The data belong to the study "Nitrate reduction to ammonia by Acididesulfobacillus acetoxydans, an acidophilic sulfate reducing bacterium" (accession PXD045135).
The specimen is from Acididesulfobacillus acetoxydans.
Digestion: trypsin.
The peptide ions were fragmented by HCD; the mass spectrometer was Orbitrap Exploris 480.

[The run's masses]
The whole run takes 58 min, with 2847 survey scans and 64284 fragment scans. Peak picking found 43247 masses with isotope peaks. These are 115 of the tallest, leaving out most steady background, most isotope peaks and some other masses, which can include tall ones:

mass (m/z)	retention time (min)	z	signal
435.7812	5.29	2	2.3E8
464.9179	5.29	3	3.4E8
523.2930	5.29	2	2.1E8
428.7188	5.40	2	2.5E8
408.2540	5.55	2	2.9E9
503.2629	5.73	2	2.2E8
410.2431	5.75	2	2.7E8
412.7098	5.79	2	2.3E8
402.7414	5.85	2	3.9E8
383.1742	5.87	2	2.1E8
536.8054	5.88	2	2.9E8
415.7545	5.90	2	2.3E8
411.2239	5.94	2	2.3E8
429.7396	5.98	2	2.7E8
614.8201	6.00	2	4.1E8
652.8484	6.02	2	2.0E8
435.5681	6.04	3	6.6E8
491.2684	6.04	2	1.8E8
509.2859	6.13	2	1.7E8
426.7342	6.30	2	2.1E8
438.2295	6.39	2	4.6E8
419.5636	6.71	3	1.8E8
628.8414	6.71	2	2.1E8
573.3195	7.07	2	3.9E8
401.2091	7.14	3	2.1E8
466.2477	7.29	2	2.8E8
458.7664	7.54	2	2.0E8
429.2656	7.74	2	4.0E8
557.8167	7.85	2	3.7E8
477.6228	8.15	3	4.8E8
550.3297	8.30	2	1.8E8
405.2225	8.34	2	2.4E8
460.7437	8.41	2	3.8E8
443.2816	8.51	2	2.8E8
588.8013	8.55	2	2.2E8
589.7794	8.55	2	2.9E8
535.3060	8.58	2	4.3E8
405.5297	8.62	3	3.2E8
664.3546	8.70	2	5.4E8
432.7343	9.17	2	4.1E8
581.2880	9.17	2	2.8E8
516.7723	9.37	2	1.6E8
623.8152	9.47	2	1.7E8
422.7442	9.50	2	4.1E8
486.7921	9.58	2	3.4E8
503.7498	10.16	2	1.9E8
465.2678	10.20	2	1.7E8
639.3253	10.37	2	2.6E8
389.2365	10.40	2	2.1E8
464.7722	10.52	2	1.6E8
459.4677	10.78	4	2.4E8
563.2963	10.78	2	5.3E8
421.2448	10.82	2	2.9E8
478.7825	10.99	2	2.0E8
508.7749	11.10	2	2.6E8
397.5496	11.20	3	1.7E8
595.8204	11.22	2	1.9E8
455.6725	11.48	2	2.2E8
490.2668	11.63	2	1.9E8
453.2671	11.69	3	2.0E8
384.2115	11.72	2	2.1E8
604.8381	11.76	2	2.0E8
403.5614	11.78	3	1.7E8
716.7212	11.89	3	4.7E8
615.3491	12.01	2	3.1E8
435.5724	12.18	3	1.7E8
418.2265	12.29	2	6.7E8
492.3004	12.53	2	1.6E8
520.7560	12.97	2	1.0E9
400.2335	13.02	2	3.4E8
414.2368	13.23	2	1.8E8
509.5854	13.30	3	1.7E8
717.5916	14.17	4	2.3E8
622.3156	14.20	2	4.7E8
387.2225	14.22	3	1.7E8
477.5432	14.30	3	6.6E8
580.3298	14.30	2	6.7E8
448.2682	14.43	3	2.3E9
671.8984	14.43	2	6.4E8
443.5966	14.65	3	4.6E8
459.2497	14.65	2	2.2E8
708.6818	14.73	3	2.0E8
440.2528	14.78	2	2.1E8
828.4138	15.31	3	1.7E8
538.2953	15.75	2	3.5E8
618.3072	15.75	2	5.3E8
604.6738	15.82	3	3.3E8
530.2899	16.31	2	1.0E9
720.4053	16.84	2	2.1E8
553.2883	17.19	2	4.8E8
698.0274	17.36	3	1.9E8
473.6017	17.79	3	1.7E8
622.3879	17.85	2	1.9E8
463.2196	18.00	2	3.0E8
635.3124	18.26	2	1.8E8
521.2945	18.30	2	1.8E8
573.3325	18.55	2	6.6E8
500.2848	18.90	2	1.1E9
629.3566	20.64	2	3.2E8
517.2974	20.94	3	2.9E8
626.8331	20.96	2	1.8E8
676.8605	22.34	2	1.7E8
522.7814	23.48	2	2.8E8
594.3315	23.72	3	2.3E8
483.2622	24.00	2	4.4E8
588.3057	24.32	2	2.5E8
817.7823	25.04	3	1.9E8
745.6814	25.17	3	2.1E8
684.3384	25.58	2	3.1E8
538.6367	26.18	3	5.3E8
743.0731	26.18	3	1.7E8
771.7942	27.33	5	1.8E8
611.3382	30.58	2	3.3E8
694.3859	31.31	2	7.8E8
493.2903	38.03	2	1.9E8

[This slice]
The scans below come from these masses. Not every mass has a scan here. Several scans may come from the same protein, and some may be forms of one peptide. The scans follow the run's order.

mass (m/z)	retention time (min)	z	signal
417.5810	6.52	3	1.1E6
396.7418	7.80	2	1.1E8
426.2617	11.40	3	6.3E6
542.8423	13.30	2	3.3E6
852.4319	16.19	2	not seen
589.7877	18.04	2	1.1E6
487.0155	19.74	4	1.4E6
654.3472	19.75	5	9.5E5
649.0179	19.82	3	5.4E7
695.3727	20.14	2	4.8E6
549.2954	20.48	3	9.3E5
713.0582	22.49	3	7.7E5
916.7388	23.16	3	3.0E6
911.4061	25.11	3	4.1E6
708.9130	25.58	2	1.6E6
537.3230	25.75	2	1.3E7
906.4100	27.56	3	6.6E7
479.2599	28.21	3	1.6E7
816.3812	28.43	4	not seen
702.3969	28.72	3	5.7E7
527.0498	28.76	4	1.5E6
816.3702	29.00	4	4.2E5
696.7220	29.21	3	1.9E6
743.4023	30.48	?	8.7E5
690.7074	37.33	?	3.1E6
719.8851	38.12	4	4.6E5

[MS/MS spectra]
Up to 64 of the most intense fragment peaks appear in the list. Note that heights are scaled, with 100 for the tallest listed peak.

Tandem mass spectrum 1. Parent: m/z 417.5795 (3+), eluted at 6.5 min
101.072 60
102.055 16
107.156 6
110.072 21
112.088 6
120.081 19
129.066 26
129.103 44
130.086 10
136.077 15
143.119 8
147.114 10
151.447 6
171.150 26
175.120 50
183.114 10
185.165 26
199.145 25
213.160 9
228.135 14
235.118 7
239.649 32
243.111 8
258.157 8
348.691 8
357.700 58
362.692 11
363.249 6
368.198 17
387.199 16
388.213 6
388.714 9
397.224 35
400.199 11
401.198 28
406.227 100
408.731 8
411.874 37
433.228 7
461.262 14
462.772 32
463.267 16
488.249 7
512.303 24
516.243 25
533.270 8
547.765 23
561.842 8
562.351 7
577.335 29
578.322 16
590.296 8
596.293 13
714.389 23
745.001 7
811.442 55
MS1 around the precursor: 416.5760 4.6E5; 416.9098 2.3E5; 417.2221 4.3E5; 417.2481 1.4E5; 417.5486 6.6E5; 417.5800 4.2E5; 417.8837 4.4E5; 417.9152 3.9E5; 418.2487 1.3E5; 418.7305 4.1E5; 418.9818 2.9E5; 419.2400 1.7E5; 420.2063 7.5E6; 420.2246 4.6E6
Peptide call: GAVVLPHGTGKSK (prob. 99%)
From: Large ribosomal subunit protein uL1 (rplA, A0A8S0X3I8)
Fragment matches:
101.07  a2
110.07  immonium H
129.07  b2
129.10  y1-H2O
130.09  y1-NH3
147.11  y1
171.15  int(VV-CO)
185.17  int(VL-CO)
199.15  int(VV)
213.16  int(VL)
228.14  b3
235.12  int(PH)
348.69  y7-H2O^2
357.70  y7^2
397.22  y8-H2O^2
406.23  y8^2
462.77  y9^2
512.30  y10^2
561.84  y11^2
577.34  y6
714.39  y7
811.44  y8

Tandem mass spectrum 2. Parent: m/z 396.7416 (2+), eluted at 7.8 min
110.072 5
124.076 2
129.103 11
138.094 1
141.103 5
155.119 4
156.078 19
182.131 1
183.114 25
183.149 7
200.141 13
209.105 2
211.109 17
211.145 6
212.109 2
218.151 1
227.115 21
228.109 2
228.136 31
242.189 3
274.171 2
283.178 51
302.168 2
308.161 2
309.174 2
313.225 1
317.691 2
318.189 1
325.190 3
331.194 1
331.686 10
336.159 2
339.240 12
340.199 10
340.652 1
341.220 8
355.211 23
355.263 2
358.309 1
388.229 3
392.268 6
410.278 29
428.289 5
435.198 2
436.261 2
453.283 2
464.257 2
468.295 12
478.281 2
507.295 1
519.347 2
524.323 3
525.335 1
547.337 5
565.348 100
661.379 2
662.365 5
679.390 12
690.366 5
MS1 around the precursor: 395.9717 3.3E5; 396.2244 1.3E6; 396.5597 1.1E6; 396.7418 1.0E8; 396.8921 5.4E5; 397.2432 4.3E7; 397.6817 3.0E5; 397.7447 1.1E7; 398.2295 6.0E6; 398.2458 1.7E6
Peptide call: INPLKAH (prob. 99%)
From: Large ribosomal subunit protein uL1 (rplA, A0A8S0X3I8)
Fragment matches:
110.07  immonium H
156.08  y1
183.15  int(PL-CO)
200.14  a2
209.11  y2-H2O
211.11  b2-NH3
211.15  int(PL)
227.12  y2
228.14  b2
242.19  int(LK)
283.18  y5^2
308.16  b3-NH3
313.23  int(LKA)
325.19  b3
331.69  y6-NH3^2
339.24  int(PLK)
340.20  y6^2
355.21  y3
388.23  precursor-NH3^2
410.28  int(PLKA)
453.28  int(NPLK)
468.30  y4
565.35  y5
662.37  y6-NH3
679.39  y6

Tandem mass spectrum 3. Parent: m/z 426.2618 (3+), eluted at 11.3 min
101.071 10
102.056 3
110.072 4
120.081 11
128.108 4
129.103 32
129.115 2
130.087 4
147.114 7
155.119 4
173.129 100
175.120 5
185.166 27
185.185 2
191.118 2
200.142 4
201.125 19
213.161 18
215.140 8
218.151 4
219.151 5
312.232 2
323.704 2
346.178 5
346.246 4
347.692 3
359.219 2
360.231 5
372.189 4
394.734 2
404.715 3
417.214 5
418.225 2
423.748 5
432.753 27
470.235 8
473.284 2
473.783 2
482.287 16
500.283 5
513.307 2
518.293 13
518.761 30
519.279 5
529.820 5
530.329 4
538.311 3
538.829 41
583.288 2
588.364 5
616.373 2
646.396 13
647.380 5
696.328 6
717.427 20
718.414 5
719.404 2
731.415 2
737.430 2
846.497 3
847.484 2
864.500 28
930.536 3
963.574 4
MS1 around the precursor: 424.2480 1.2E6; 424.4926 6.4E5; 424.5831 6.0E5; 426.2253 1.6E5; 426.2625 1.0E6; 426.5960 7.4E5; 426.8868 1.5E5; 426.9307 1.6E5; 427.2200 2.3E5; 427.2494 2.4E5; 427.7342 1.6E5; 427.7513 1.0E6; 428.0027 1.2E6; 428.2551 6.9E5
Peptide call: TVLVFAKGDKAK (prob. 99%)
From: Large ribosomal subunit protein uL1 (rplA, A0A8S0X3I8)
Fragment matches:
120.08  immonium F
129.10  y1-H2O
130.09  y1-NH3
147.11  y1
173.13  a2
185.17  int(VL-CO)
200.14  y2-H2O
201.13  b2
213.16  int(VL)
218.15  y2
312.23  int(VLV)
323.70  y6^2
346.25  y3
359.22  y7^2
360.23  int(LVF)
372.19  int(AKGD)
423.75  y8-H2O^2
432.75  y8^2
473.28  y9-H2O^2
473.78  y9-H2O^2 iso1
482.29  y9^2
500.28  y5-H2O
518.29  y5
529.82  y10-H2O^2
538.83  y10^2
588.36  y11^2
646.40  y6
717.43  y7
846.50  y8-H2O
864.50  y8
963.57  y9

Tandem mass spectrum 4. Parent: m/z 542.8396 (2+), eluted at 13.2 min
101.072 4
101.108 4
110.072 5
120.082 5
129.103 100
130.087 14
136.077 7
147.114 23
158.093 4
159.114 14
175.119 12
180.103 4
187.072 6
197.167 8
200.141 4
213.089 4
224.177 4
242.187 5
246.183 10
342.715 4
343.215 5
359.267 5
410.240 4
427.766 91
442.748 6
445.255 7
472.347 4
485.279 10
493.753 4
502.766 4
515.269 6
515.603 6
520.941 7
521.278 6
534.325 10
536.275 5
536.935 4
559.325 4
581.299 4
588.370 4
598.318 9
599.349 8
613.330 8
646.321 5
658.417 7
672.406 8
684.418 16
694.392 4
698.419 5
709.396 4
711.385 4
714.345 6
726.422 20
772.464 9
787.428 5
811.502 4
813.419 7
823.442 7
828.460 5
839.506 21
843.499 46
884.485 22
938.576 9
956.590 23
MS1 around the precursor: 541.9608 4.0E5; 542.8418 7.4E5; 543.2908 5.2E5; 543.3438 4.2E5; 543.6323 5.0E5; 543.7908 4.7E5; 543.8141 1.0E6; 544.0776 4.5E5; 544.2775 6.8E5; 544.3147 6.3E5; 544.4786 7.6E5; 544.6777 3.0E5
Peptide call: KLANGEILVK (prob. 90%)
From: Multimeric flavodoxin WrbA (DEACI_2590, A0A8S0W8M1)
Fragment matches:
101.11  a1
129.10  y1-H2O
130.09  y1-NH3
147.11  y1
224.18  b2-H2O
242.19  b2
246.18  y2
359.27  y3
410.24  b4-NH3
472.35  y4
534.33  precursor-NH3^2
613.33  b6
658.42  y6
709.40  b7-NH3
726.42  b7
772.46  y7
839.51  b8
843.50  y8
938.58  b9
956.59  y9

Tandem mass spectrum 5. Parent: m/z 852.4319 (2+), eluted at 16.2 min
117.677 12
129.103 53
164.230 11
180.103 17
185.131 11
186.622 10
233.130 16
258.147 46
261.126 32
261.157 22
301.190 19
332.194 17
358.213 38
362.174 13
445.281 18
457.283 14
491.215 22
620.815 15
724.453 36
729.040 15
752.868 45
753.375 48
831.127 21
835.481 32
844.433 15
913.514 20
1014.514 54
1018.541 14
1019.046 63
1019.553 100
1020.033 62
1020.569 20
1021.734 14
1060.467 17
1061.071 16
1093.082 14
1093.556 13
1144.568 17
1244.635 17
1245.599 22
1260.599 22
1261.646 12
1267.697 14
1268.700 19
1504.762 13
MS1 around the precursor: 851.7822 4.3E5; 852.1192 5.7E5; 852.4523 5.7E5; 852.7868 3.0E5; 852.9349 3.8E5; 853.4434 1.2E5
Peptide call: KAPYTEPEEVDIANK (prob. 90%)
From: CoB--CoM heterodisulfide reductase 1 iron-sulfur subunit A (DEACI_0457, A0A8S0W1S7)
Fragment matches:
129.10  y1-H2O
261.16  y2
332.19  y3
445.28  y4
752.87  y13^2
753.38  y13^2 iso1
1014.51  y9
1144.57  b10
Probable second peptide in the scan: SGIIM[+15.9949]PDTAKEKPQEGEVVAVGPGK, 3+, precursor 851.78. Ions: b3 258.15, y3 301.19, y4 358.21, y5 457.28

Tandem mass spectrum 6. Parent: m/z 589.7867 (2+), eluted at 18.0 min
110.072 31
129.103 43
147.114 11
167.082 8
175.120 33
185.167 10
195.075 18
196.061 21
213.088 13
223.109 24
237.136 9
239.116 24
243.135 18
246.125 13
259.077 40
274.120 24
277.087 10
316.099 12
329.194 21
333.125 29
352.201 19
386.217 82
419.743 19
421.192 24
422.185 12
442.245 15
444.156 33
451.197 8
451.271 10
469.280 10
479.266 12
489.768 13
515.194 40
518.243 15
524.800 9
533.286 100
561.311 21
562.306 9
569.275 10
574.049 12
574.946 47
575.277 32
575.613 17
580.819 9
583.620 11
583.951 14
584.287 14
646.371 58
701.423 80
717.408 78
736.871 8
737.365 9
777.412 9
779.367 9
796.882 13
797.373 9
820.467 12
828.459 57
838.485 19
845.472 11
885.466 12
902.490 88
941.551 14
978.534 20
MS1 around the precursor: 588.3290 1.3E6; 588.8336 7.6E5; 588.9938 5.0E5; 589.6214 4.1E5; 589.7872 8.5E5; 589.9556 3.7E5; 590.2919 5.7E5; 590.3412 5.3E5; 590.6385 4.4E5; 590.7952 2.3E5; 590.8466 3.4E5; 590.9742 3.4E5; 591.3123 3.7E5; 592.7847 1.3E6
Peptide call: EM[+15.9949]GQALFGPGR (prob. 99%)
From: Multimeric flavodoxin WrbA (DEACI_2590, A0A8S0W8M1)
Fragment matches:
175.12  y1
213.09  b2-CH4SO
259.08  b2-H2O
277.09  b2
316.10  b3-H2O
329.19  y3
333.13  int(M[+15.9949]GQ)
386.22  y4
444.16  b4-H2O
515.19  b5-H2O
533.29  y5
646.37  y6
717.41  y7
845.47  y8
885.47  y9-NH3
902.49  y9

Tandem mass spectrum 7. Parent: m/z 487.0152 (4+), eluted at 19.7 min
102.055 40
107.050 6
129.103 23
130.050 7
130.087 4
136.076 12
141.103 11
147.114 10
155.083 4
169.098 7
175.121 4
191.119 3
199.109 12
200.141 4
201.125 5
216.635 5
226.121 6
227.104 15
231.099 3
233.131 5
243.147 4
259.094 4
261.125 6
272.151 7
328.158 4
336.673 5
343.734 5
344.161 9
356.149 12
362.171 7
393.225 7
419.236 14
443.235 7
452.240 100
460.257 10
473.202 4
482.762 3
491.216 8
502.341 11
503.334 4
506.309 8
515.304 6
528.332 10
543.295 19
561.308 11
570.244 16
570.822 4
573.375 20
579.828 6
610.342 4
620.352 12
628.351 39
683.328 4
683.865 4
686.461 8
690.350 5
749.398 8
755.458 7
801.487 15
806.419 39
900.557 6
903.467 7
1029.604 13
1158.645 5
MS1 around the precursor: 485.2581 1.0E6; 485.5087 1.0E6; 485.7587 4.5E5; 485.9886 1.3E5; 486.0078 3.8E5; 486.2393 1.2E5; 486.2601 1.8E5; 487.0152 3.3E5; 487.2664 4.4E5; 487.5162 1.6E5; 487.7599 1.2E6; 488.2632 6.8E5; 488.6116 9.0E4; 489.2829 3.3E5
Relative to scan 5, this peptide measures about 241.18 Da heavier. Shifted by that mass: that scan's y2 to 502.34 (y4 here), y3 to 573.38 (y5 here), y4 to 686.46 (y6 here).
Peptide call: KAPYTEPEEVDIANKIK (prob. 99%)
From: CoB--CoM heterodisulfide reductase 1 iron-sulfur subunit A (DEACI_0457, A0A8S0W1S7)
Fragment matches:
102.06  immonium E
129.10  y1-H2O
130.09  y1-NH3
136.08  immonium Y
147.11  y1
200.14  b2
272.15  b5-H2O^2
336.67  b6-H2O^2
343.73  y6^2
344.16  int(PYT-H2O)
356.15  int(EPE)
362.17  int(PYT)
419.24  y11^3
443.24  b4-NH3
460.26  b4
482.76  precursor-NH3^4
491.22  int(PYTE)
502.34  y4
515.30  y9^2
543.30  b5-H2O
561.31  b5
570.24  int(PEEVD)
570.82  y10-H2O^2
573.38  y5
579.83  y10^2
628.35  y11^2
683.33  int(PEEVDI)
683.87  y12-H2O^2
686.46  y6
690.35  b6
801.49  y7
900.56  y8
1029.60  y9
1158.65  y10
Probable second peptide in the scan: APGENIFAR, 2+, precursor 487.76. Ions: b2 169.10, y1 175.12, b3 226.12, y3 393.23, y4 506.31, y5 620.35, y6 749.40, y7 806.42

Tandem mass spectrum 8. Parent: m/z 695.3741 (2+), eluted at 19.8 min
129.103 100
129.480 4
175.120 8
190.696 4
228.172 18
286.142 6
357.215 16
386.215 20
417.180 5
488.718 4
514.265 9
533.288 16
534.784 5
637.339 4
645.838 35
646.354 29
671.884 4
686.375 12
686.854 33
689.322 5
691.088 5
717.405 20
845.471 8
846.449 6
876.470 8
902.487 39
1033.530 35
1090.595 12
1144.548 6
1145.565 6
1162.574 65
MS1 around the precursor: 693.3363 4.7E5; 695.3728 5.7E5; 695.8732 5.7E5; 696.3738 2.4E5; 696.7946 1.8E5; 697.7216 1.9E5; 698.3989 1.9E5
Relative to scan 6, the neutral mass is about 211.17 Da heavier. Shared peaks include scan 6's y1, y4, y5, y7, y8 and y9.
Peptide call: VKEMGQALFGPGR (prob. 99%)
From: Multimeric flavodoxin WrbA (DEACI_2590, A0A8S0W8M1)
Fragment matches:
175.12  y1
228.17  b2
357.22  b3
386.22  y4
533.29  y5
645.84  y12^2
686.38  precursor-H2O^2
686.85  precursor-NH3^2
717.41  y7
845.47  y8
902.49  y9
1033.53  y10
1144.55  y11-H2O
1145.57  y11-NH3
1162.57  y11

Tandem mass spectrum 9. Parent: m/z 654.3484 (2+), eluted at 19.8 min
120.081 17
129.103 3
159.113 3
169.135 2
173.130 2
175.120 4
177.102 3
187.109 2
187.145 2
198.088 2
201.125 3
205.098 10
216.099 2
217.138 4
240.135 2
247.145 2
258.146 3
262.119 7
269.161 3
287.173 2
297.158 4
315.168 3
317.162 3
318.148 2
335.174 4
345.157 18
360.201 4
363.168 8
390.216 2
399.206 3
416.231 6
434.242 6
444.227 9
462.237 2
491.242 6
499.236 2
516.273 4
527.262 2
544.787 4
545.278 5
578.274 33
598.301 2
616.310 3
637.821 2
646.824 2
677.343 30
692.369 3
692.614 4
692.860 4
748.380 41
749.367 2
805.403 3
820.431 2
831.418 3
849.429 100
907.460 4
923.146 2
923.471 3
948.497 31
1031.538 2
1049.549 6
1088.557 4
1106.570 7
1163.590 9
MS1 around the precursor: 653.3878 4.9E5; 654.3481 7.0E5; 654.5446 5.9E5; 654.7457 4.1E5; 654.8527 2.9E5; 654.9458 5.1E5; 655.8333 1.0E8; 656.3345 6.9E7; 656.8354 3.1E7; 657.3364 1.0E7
Peptide call: SVTLSSTMSPAVK (prob. 65%) or another sequence or form (prob. 35%)
From: Large ribosomal subunit protein uL1 (rplA, A0A8S0X3I8), if the peptide is right
Fragment matches:
129.10  y1-H2O
159.11  a2
187.11  b2
820.43  y8
907.46  y9

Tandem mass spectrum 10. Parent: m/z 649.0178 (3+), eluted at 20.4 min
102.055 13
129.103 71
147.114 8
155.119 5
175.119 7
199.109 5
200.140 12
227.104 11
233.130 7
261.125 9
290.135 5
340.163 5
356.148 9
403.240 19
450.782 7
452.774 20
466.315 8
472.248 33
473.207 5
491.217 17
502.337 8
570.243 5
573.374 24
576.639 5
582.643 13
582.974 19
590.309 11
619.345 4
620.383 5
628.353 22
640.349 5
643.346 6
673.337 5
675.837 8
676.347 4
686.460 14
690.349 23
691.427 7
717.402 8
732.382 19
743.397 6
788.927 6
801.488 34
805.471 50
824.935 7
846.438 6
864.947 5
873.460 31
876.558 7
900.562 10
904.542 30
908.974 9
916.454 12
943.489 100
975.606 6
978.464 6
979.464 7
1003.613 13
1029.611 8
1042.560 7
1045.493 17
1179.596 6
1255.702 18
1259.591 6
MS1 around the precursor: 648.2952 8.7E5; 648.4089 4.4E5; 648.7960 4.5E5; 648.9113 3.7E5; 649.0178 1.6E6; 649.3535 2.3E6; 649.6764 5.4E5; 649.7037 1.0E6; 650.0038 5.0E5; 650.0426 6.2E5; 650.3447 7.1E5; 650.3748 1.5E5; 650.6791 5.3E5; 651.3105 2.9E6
Same neutral mass as scan 7, in a different charge state. Shared peaks include scan 7's y1, y4, y5, y6, y7, y8, y9 and y11^2.
Peptide call: KAPYTEPEEVDIANKIK (prob. 99%)
From: CoB--CoM heterodisulfide reductase 1 iron-sulfur subunit A (DEACI_0457, A0A8S0W1S7)
Fragment matches:
102.06  immonium E
129.10  y1-H2O
147.11  y1
200.14  b2
356.15  int(EPE)
450.78  y8^2
491.22  int(PYTE)
502.34  y4
570.24  int(PEEVD)
573.37  y5
582.64  y15^3
582.97  y15^3 iso1
619.35  y11-H2O^2
628.35  y11^2
643.35  precursor-NH3^3
686.46  y6
690.35  b6
743.40  y13^2
801.49  y7
824.94  y14^2
864.95  y15-NH3^2
873.46  y15^2
900.56  y8
908.97  y16^2
916.45  b8
1029.61  y9
1045.49  b9
1255.70  y11
1259.59  b11

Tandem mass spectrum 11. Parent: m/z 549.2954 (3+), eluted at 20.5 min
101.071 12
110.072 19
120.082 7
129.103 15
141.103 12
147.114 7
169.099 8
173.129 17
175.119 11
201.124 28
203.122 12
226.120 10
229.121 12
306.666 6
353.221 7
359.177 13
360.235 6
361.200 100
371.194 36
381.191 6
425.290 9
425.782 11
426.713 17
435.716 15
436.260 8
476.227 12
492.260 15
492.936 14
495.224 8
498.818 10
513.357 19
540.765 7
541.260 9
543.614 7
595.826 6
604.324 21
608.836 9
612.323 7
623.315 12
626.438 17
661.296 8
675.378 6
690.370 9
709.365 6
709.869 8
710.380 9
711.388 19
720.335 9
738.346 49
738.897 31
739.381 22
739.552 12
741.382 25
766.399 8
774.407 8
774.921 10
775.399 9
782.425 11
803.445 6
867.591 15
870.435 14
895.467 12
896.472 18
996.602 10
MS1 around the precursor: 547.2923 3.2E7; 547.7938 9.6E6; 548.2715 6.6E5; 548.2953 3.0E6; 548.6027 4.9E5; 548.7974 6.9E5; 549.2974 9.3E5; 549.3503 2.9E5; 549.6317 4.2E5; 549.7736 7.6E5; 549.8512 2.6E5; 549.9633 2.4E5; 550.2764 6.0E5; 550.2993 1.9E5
Peptide call: no reliable match

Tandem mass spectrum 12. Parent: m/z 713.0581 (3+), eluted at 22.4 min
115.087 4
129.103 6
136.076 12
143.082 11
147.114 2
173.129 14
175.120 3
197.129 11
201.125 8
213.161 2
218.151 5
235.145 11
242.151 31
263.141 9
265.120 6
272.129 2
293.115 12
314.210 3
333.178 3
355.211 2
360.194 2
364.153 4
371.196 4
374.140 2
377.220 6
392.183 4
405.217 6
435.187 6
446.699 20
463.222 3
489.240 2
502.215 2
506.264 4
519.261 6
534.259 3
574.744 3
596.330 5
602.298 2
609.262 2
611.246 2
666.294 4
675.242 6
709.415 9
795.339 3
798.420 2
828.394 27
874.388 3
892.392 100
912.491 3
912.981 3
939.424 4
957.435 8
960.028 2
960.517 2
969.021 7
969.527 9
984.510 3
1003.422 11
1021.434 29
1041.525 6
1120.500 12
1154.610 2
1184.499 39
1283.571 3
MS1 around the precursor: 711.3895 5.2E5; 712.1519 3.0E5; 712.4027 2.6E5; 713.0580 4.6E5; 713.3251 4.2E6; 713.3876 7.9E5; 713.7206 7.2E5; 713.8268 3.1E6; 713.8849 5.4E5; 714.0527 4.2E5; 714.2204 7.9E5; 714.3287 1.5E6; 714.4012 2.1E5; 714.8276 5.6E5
Peptide call: TVLVEKNQALGGW[+31.9898]LNGLHR (prob. 40%) or another sequence or form (prob. 60%)
From: CoB--CoM heterodisulfide reductase 1 iron-sulfur subunit A (DEACI_0457, A0A8S0W1S7), if the peptide is right
Fragment matches:
173.13  a2
175.12  y1
201.13  b2
314.21  b3
355.21  y6^2
596.33  y5
709.42  y6
798.42  y14^2
912.49  y16^2
960.03  y17-H2O^2
960.52  y17-NH3^2
969.02  y17^2
969.53  y17^2 iso1
984.51  y8
1041.53  y9
1154.61  y10

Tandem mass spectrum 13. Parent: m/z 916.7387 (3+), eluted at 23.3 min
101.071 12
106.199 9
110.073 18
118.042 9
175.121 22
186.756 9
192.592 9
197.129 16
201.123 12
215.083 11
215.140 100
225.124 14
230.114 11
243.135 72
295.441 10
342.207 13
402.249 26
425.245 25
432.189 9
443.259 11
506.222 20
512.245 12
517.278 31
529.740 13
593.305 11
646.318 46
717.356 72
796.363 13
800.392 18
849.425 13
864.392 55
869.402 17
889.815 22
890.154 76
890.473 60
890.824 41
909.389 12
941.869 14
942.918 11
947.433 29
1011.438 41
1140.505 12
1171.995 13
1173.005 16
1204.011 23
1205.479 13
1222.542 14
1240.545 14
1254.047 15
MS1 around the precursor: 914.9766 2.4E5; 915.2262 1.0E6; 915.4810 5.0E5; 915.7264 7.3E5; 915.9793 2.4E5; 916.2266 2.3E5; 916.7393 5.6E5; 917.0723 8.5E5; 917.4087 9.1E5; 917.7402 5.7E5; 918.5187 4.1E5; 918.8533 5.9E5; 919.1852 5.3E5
Peptide call: ELVTWTHPANDEDTQM[+15.9949]M[+15.9949]AEDNLR (prob. 99%)
From: CoB--CoM heterodisulfide reductase 1 iron-sulfur subunit A (DEACI_0457, A0A8S0W1S7)
Fragment matches:
101.07  immonium Q
110.07  immonium H
175.12  y1
201.12  int(VT)
215.14  a2
225.12  b2-H2O
230.11  int(TQ)
243.14  b2
342.21  b3
402.25  y3
425.25  b4-H2O
443.26  b4
506.22  y8^2
517.28  y4
646.32  y5
717.36  y6
796.36  b14-H2O^2
800.39  y7-CH4SO
849.43  b7-H2O
864.39  y7
869.40  b15^2
942.92  b16^2
947.43  y8-CH4SO
1011.44  y8
1204.01  y20^2
1222.54  y10-H2O
1240.55  y10

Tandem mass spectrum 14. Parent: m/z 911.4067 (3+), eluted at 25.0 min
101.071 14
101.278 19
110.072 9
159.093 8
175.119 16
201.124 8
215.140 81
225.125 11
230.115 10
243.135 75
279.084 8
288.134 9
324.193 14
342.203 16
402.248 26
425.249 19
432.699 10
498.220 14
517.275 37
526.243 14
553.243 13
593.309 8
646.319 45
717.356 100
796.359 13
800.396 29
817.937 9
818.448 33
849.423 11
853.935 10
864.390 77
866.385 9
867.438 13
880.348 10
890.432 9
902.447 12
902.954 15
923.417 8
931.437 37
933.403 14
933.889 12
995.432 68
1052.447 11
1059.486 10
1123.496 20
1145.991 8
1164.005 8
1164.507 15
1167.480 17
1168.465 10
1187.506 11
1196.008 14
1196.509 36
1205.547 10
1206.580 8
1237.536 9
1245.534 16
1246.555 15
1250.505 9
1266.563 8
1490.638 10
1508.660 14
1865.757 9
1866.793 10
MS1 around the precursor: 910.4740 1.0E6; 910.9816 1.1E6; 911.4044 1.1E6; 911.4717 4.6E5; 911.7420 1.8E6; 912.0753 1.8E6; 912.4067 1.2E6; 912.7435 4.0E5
Against scan 13, the neutral mass is about 16.00 Da lighter. Shared peaks include that scan's b2, b3, y1, y3, y4, y5, y6 and y7. Shifted by that mass, divided by the ion's charge: that scan's y8 to 995.43, y8^2 to 498.22, y20^2 to 1196.01.
Peptide call: ELVTWTHPANDEDTQMM[+15.9949]AEDNLR (prob. 99%)
From: CoB--CoM heterodisulfide reductase 1 iron-sulfur subunit A (DEACI_0457, A0A8S0W1S7)
Fragment matches:
101.07  immonium Q
110.07  immonium H
159.09  immonium W
175.12  y1
201.12  int(VT)
215.14  a2
225.13  b2-H2O
230.12  int(TQ)
243.14  b2
279.08  int(MM[+15.9949])
288.13  int(TW)
324.19  b3-H2O
342.20  b3
402.25  y3
432.70  y7^2
498.22  y8^2
517.28  y4
526.24  int(TWTH)
553.24  y9-H2O^2
646.32  y5
717.36  y6
796.36  b14-H2O^2
800.40  y7-CH4SO
849.42  b7-H2O
864.39  y7
867.44  b7
931.44  y8-CH4SO
995.43  y8
1052.45  y18^2
1059.49  y9-CH4SO
1123.50  y9
1164.01  y20-CH4SO^2
1164.51  y20-CH4SO^2 iso1
1187.51  y20-NH3^2
1196.01  y20^2
1196.51  y20^2 iso1
1245.53  y21^2
1508.66  b13
1865.76  y16

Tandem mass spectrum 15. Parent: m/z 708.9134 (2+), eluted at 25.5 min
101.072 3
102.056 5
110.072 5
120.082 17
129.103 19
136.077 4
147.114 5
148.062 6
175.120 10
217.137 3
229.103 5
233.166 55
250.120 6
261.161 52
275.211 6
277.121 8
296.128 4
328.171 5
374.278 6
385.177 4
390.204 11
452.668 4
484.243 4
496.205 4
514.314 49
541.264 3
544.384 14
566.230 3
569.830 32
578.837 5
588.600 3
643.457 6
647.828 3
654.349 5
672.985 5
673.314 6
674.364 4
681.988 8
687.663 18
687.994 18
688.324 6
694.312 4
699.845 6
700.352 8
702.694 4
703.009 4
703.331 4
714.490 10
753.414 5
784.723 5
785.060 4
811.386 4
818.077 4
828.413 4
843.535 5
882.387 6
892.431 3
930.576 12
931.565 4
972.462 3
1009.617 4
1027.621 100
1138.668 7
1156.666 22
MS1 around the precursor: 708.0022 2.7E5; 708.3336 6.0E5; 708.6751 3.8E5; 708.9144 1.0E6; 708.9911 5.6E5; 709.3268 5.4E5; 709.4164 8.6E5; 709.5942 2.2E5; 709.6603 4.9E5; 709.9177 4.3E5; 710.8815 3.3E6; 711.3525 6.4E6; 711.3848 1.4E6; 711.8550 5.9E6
Peptide call: LFEPSEAVGIVKK (prob. 99%)
From: Large ribosomal subunit protein uL1 (rplA, A0A8S0X3I8)
Fragment matches:
102.06  immonium E
120.08  immonium F
129.10  y1-H2O
147.11  y1
233.17  a2
261.16  b2
275.21  y2
277.12  int(FE)
374.28  y3
385.18  int(PSEA)
390.20  b3
484.24  int(PSEAV)
514.31  y10^2
541.26  int(PSEAVG)
544.38  y5
569.83  y11-H2O^2
578.84  y11^2
643.46  y6
703.33  b6
714.49  y7
843.54  y8
930.58  y9
1009.62  y10-H2O
1027.62  y10
1156.67  y11

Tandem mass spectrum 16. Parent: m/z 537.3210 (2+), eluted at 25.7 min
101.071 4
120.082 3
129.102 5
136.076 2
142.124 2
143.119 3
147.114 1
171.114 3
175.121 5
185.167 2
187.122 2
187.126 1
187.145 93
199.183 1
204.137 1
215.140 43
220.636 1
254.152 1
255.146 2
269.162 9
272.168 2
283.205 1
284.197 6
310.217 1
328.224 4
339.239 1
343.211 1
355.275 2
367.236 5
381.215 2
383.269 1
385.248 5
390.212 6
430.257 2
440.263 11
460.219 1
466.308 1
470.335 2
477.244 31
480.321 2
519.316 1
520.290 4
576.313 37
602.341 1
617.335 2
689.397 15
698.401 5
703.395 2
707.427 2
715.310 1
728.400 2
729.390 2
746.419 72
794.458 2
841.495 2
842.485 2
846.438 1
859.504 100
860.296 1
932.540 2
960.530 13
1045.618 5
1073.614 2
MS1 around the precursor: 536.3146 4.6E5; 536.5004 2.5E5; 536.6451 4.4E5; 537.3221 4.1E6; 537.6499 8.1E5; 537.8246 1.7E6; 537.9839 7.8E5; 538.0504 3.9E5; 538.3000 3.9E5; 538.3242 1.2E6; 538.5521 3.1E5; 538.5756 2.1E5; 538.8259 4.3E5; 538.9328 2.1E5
Peptide call: TILGLVSSQR (prob. 99%)
From: Multimeric flavodoxin WrbA (DEACI_2590, A0A8S0W8M1)
Fragment matches:
101.07  immonium Q
143.12  int(LG-CO)
171.11  int(LG)
175.12  y1
187.15  a2
215.14  b2
284.20  int(ILG)
310.22  b3-H2O
328.22  b3
367.24  b4-H2O
383.27  int(LGLV)
385.25  b4
390.21  y3
430.26  y8^2
460.22  y4-NH3
477.24  y4
480.32  b5-H2O
576.31  y5
689.40  y6
729.39  y7-NH3
746.42  y7
841.50  y8-H2O
842.49  y8-NH3
859.50  y8
Probable second peptide in the scan: TLGRFQLSGIPPAPR, 3+, precursor 537.31. Ions: y3 343.21, y4 440.26, b6 703.40, y7 707.43, y8 794.46, b9 960.53, b10 1073.61

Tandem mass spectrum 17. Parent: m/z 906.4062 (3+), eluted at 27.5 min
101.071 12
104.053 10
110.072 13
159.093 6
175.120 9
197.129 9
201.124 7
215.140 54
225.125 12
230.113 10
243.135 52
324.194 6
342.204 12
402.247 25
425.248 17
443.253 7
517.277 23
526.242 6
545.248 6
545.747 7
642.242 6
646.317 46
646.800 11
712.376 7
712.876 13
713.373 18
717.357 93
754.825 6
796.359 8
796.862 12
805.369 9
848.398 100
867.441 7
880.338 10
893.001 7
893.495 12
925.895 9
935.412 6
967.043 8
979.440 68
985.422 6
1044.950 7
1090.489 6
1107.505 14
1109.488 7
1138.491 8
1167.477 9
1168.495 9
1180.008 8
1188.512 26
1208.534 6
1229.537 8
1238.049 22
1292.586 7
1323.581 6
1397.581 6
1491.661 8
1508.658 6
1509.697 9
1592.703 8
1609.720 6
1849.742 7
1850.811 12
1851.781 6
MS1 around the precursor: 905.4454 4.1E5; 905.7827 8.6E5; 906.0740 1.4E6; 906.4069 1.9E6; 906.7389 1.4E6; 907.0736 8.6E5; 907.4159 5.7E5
Relative to scan 14, the neutral mass is about 15.00 Da lighter. The peaks in common include scan 14's b2, b3, b7, y1, y3, y4, y5 and y6. Shifted by that mass, divided by the ion's charge: that scan's y18^2 to 1044.95, y20^2 to 1188.51, y21^2 to 1238.05.
Peptide call: ELVTWTHPAN[+0.9840]DEDTQMMAEDNLR (prob. 95%)
From: CoB--CoM heterodisulfide reductase 1 iron-sulfur subunit A (DEACI_0457, A0A8S0W1S7)
Fragment matches:
101.07  immonium Q
104.05  immonium M
110.07  immonium H
159.09  immonium W
175.12  y1
201.12  int(VT)
215.14  a2
225.13  b2-H2O
230.11  int(TQ)
243.14  b2
324.19  b3-H2O
342.20  b3
402.25  y3
425.25  b4-H2O
443.25  b4
517.28  y4
526.24  int(TWTH)
545.25  y9-H2O^2
545.75  y9-NH3^2
646.32  y5
712.38  b6-H2O
717.36  y6
796.86  b14-H2O^2
848.40  y7
867.44  b7
925.90  y16^2
935.41  b16^2
979.44  y8
985.42  y17-H2O^2
1044.95  y18^2
1090.49  y9-NH3
1107.51  y9
1180.01  y20-NH3^2
1188.51  y20^2
1208.53  y10
1229.54  y21-NH3^2
1238.05  y21^2
1323.58  y11
1491.66  b13-H2O
1592.70  b14-H2O
1851.78  b16-H2O

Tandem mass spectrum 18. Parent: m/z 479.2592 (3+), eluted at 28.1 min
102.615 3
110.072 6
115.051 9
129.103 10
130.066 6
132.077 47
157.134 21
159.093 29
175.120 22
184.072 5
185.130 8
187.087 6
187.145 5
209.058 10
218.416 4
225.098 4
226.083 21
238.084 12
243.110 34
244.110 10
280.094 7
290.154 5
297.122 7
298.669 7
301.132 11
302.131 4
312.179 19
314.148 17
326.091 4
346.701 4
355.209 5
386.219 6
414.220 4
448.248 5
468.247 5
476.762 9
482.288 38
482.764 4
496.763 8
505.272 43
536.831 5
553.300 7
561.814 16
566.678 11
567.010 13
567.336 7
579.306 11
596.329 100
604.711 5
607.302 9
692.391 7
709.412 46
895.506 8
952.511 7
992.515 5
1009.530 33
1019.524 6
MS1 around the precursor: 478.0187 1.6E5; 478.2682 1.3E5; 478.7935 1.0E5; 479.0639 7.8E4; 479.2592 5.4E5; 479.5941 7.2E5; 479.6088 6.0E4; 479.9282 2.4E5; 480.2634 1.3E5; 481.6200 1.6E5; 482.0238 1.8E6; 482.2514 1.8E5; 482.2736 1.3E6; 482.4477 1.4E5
Peptide call: NQALGGWLNGLHR (prob. 99%)
From: CoB--CoM heterodisulfide reductase 1 iron-sulfur subunit A (DEACI_0457, A0A8S0W1S7)
Fragment matches:
110.07  immonium H
115.05  int(GG)
157.13  int(AL-CO)
159.09  immonium W
175.12  y1
185.13  int(AL)
225.10  b2-H2O
226.08  b2-NH3
243.11  b2
244.11  int(GW)
290.15  y5-NH3^2
297.12  b3-NH3
298.67  y5^2
301.13  int(GGW)
312.18  y2
314.15  b3
346.70  y6-NH3^2
355.21  y6^2
448.25  y7^2
468.25  y8-NH3^2
476.76  y8^2
482.29  y4
496.76  y9-NH3^2
505.27  y9^2
553.30  y10-NH3^2
561.81  y10^2
579.31  y5-NH3
596.33  y5
692.39  y6-NH3
709.41  y6
895.51  y7
952.51  y8
992.52  y9-NH3
1009.53  y9

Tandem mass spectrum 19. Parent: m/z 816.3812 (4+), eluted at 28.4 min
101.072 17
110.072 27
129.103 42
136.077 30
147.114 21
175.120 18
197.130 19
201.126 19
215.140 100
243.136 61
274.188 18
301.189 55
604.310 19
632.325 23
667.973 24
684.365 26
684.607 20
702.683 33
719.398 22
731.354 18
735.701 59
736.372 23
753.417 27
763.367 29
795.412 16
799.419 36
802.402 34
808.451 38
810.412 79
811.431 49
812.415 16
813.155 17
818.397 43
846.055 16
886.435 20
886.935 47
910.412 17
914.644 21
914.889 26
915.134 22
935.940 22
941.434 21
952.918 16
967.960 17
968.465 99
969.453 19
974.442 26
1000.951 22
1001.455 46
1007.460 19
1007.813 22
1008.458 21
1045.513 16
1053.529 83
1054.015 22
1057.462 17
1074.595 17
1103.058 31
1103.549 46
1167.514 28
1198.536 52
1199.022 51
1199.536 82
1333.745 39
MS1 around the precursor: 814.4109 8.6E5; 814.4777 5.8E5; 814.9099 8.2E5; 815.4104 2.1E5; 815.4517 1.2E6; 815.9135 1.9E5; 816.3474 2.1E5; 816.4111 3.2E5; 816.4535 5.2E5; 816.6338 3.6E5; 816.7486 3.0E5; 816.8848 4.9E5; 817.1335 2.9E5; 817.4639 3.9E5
Peptide call: ELVTWTHPANDEDTQMMAEDNLRM[+15.9949]SLAK (prob. 70%) or ELVTWTHPANDEDTQMM[+15.9949]AEDNLRMSLAK (prob. 10%) or ELVTWTHPANDEDTQM[+15.9949]MAEDNLRMSLAK (prob. 5%)
The fragments leave the site open.
From: CoB--CoM heterodisulfide reductase 1 iron-sulfur subunit A (DEACI_0457, A0A8S0W1S7)
Fragment matches, taking the likeliest candidate:
101.07  immonium Q
110.07  immonium H
129.10  y1-H2O
147.11  y1
201.13  y2-NH3
215.14  a2
243.14  b2
632.33  y11^2
763.37  y13^2
818.40  y14-H2O^2
974.44  y25^3
1007.46  y26^3
1057.46  y18^2
1198.54  y21^2

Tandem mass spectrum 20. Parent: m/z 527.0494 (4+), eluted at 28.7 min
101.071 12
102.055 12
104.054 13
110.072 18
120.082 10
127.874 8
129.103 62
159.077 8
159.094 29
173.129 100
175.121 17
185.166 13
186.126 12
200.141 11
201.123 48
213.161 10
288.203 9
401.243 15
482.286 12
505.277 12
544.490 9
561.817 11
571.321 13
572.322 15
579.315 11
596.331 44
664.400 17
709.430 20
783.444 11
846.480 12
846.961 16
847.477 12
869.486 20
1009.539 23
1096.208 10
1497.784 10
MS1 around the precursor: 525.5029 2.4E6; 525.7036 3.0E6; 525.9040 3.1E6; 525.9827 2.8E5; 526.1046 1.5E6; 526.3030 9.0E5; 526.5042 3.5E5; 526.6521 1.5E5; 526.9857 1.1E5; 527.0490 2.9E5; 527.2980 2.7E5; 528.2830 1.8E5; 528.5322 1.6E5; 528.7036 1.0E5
Compared with scan 18, this peptide measures about 669.41 Da heavier. Recurring here: that scan's y1, y4, y5, y9, y9^2 and y10^2.
Peptide call: TVLVEKNQALGGWLNGLHR (prob. 90%)
From: CoB--CoM heterodisulfide reductase 1 iron-sulfur subunit A (DEACI_0457, A0A8S0W1S7)
Fragment matches:
101.07  immonium Q
102.06  immonium E
110.07  immonium H
159.09  immonium W
173.13  a2
175.12  y1
185.17  int(VL-CO)
201.12  b2
213.16  int(VL)
482.29  y4
505.28  y9^2
561.82  y10^2
579.32  y5-NH3
596.33  y5
709.43  y6
846.96  y15^2
1009.54  y9

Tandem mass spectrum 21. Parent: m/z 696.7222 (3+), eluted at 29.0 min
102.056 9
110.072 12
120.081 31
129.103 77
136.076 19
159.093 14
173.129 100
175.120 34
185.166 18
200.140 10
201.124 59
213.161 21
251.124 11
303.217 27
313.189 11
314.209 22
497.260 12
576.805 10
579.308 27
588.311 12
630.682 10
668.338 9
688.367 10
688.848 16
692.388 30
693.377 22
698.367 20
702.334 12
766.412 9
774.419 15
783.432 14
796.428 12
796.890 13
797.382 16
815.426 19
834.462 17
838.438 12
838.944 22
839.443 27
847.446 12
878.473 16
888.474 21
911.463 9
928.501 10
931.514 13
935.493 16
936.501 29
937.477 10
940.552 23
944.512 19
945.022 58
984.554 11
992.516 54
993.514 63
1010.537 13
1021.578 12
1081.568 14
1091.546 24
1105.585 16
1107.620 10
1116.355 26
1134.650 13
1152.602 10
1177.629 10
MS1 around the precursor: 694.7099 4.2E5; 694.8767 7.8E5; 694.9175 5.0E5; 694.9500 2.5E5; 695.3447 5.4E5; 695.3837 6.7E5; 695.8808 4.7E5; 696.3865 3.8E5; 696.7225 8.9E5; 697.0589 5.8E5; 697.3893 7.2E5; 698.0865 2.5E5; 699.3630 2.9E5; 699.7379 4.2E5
Against scan 20, the neutral mass is about 17.02 Da lighter. Recurring here: scan 20's b2 and y1. Shifted by that mass, divided by the ion's charge: scan 20's y5 to 579.31, y9 to 992.52, y15^2 to 838.44.
Peptide call: TVLVEKNQALGGWLN[-17.0265]GLHR (prob. 70%) or another sequence or form (prob. 30%)
From: CoB--CoM heterodisulfide reductase 1 iron-sulfur subunit A (DEACI_0457, A0A8S0W1S7), if the peptide is right
Fragment matches:
102.06  immonium E
110.07  immonium H
159.09  immonium W
173.13  a2
175.12  y1
201.12  b2
313.19  int(QAL)
314.21  b3
579.31  y5
692.39  y6
838.44  y15^2
838.94  y15^2 iso1
839.44  y15^2 iso2
878.47  y7
935.49  y8
944.51  y17^2
992.52  y9
993.51  y9 iso1
1105.59  y10

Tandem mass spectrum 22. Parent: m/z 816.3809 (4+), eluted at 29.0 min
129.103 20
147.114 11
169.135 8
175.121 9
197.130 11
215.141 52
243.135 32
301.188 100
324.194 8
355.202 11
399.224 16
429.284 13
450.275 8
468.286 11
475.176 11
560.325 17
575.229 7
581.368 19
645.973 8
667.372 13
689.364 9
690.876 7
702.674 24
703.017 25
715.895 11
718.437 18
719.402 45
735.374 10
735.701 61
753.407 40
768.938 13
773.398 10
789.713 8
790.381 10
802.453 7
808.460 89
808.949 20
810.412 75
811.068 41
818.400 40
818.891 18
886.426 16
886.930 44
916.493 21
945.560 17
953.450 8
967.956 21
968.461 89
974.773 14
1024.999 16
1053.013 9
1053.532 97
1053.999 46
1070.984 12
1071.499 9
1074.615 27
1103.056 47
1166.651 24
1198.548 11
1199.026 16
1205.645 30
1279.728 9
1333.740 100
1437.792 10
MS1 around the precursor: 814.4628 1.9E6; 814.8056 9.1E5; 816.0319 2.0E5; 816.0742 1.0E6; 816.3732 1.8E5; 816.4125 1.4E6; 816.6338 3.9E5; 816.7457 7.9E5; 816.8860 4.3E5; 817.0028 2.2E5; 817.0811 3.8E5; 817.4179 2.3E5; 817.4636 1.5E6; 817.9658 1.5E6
Peptide call: ELVTWTHPANDEDTQMM[+15.9949]AEDNLRMSLAK (prob. 25%) or ELVTWTHPANDEDTQM[+15.9949]MAEDNLRMSLAK (prob. 20%) or ELVTWTHPANDEDTQMMAEDNLRM[+15.9949]SLAK (prob. 10%) or another sequence or form (prob. 45%)
The fragments leave the site open.
From: CoB--CoM heterodisulfide reductase 1 iron-sulfur subunit A (DEACI_0457, A0A8S0W1S7), if the peptide is right
Fragment matches, taking the likeliest candidate:
129.10  y1-H2O
147.11  y1
215.14  a2
243.14  b2
324.19  b3-H2O
818.40  y14-H2O^2
818.89  y14-NH3^2
1198.55  y21^2

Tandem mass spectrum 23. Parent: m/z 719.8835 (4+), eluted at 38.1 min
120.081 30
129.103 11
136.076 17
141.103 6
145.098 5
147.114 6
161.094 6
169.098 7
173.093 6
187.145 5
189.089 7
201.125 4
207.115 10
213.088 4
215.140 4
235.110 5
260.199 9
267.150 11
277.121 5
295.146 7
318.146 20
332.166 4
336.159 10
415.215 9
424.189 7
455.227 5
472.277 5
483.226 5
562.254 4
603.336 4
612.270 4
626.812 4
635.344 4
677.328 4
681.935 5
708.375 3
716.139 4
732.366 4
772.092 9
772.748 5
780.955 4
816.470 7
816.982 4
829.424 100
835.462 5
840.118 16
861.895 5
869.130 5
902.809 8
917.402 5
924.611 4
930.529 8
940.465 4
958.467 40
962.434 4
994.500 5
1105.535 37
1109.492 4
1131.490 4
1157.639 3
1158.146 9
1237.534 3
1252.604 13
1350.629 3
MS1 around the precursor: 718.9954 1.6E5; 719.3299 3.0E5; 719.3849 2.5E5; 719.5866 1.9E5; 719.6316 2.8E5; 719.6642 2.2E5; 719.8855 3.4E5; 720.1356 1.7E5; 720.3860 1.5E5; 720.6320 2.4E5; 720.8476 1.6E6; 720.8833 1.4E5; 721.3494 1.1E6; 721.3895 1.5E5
Peptide call: APYTEPEEVDIANKIKELSLYPDLK selected as M+1 (prob. 99%)
From: CoB--CoM heterodisulfide reductase 1 iron-sulfur subunit A (DEACI_0457, A0A8S0W1S7)
Fragment matches:
129.10  y1-H2O
136.08  immonium Y
141.10  a2
147.11  y1
169.10  b2
260.20  y2
332.17  b3
472.28  y4
562.25  b5
603.34  y10^2
635.34  y5
772.09  y20^3
780.96  y13^2
816.47  y14^2
835.46  y7
917.40  b8
930.53  y16^2
1131.49  b10
1157.64  y20^2
1158.15  y20^2 iso1

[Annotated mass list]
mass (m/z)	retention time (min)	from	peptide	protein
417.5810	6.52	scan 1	GAVVLPHGTGKSK	rplA
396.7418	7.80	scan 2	INPLKAH	rplA
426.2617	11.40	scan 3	TVLVFAKGDKAK	rplA
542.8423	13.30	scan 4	KLANGEILVK	Multimeric flavodoxin WrbA (A0A8S0W8M1)
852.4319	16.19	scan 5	KAPYTEPEEVDIANK	CoB--CoM heterodisulfide reductase 1 iron-sulfur subunit A (A0A8S0W1S7)
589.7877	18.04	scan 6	EM[+15.9949]GQALFGPGR	Multimeric flavodoxin WrbA (A0A8S0W8M1)
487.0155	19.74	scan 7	KAPYTEPEEVDIANKIK	CoB--CoM heterodisulfide reductase 1 iron-sulfur subunit A (A0A8S0W1S7)
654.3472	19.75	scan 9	SVTLSSTMSPAVK (uncertain)	rplA, if the peptide is right
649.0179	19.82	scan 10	KAPYTEPEEVDIANKIK	CoB--CoM heterodisulfide reductase 1 iron-sulfur subunit A (A0A8S0W1S7)
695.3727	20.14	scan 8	VKEMGQALFGPGR	Multimeric flavodoxin WrbA (A0A8S0W8M1)
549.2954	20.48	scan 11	no label	-
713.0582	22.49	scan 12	TVLVEKNQALGGW[+31.9898]LNGLHR (only a guess)	CoB--CoM heterodisulfide reductase 1 iron-sulfur subunit A (A0A8S0W1S7), if the peptide is right
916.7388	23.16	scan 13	ELVTWTHPANDEDTQM[+15.9949]M[+15.9949]AEDNLR	CoB--CoM heterodisulfide reductase 1 iron-sulfur subunit A (A0A8S0W1S7)
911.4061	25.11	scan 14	ELVTWTHPANDEDTQMM[+15.9949]AEDNLR	CoB--CoM heterodisulfide reductase 1 iron-sulfur subunit A (A0A8S0W1S7)
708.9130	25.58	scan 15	LFEPSEAVGIVKK	rplA
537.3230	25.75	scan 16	TILGLVSSQR	Multimeric flavodoxin WrbA (A0A8S0W8M1)
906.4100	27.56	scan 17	ELVTWTHPAN[+0.9840]DEDTQMMAEDNLR	CoB--CoM heterodisulfide reductase 1 iron-sulfur subunit A (A0A8S0W1S7)
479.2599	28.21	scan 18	NQALGGWLNGLHR	CoB--CoM heterodisulfide reductase 1 iron-sulfur subunit A (A0A8S0W1S7)
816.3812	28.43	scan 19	ELVTWTHPANDEDTQMMAEDNLRM[+15.9949]SLAK (site uncertain)	CoB--CoM heterodisulfide reductase 1 iron-sulfur subunit A (A0A8S0W1S7)
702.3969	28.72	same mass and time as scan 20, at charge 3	TVLVEKNQALGGWLNGLHR	CoB--CoM heterodisulfide reductase 1 iron-sulfur subunit A (A0A8S0W1S7)
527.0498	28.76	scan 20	TVLVEKNQALGGWLNGLHR	CoB--CoM heterodisulfide reductase 1 iron-sulfur subunit A (A0A8S0W1S7)
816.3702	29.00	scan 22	ELVTWTHPANDEDTQMM[+15.9949]AEDNLRMSLAK (only a guess)	CoB--CoM heterodisulfide reductase 1 iron-sulfur subunit A (A0A8S0W1S7), if the peptide is right
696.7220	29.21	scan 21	TVLVEKNQALGGWLN[-17.0265]GLHR (uncertain)	CoB--CoM heterodisulfide reductase 1 iron-sulfur subunit A (A0A8S0W1S7), if the peptide is right
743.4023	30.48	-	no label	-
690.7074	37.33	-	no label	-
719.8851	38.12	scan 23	APYTEPEEVDIANKIKELSLYPDLK selected as M+1	CoB--CoM heterodisulfide reductase 1 iron-sulfur subunit A (A0A8S0W1S7)

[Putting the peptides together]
- Scans 1, 2, 3 and 15: 4 peptides of Large ribosomal subunit protein uL1 (rplA, A0A8S0X3I8). These scans cover residues 20-32, 61-85 and 224-230 of its 230 residues. Scan 9 may belong here too.
- Scans 4, 6, 8 and 16: 4 peptides of Multimeric flavodoxin WrbA (DEACI_2590, A0A8S0W8M1). These scans cover residues 3-22 and 170-182 of its 291 residues.
- Scans 5, 7, 10, 13, 14, 17, 18, 19, 20 and 23: 7 peptides of CoB--CoM heterodisulfide reductase 1 iron-sulfur subunit A (DEACI_0457, A0A8S0W1S7). These scans cover residues 93-120, 162-180 and 185-210 of its 738 residues. Scans 12, 21 and 22 may belong here too.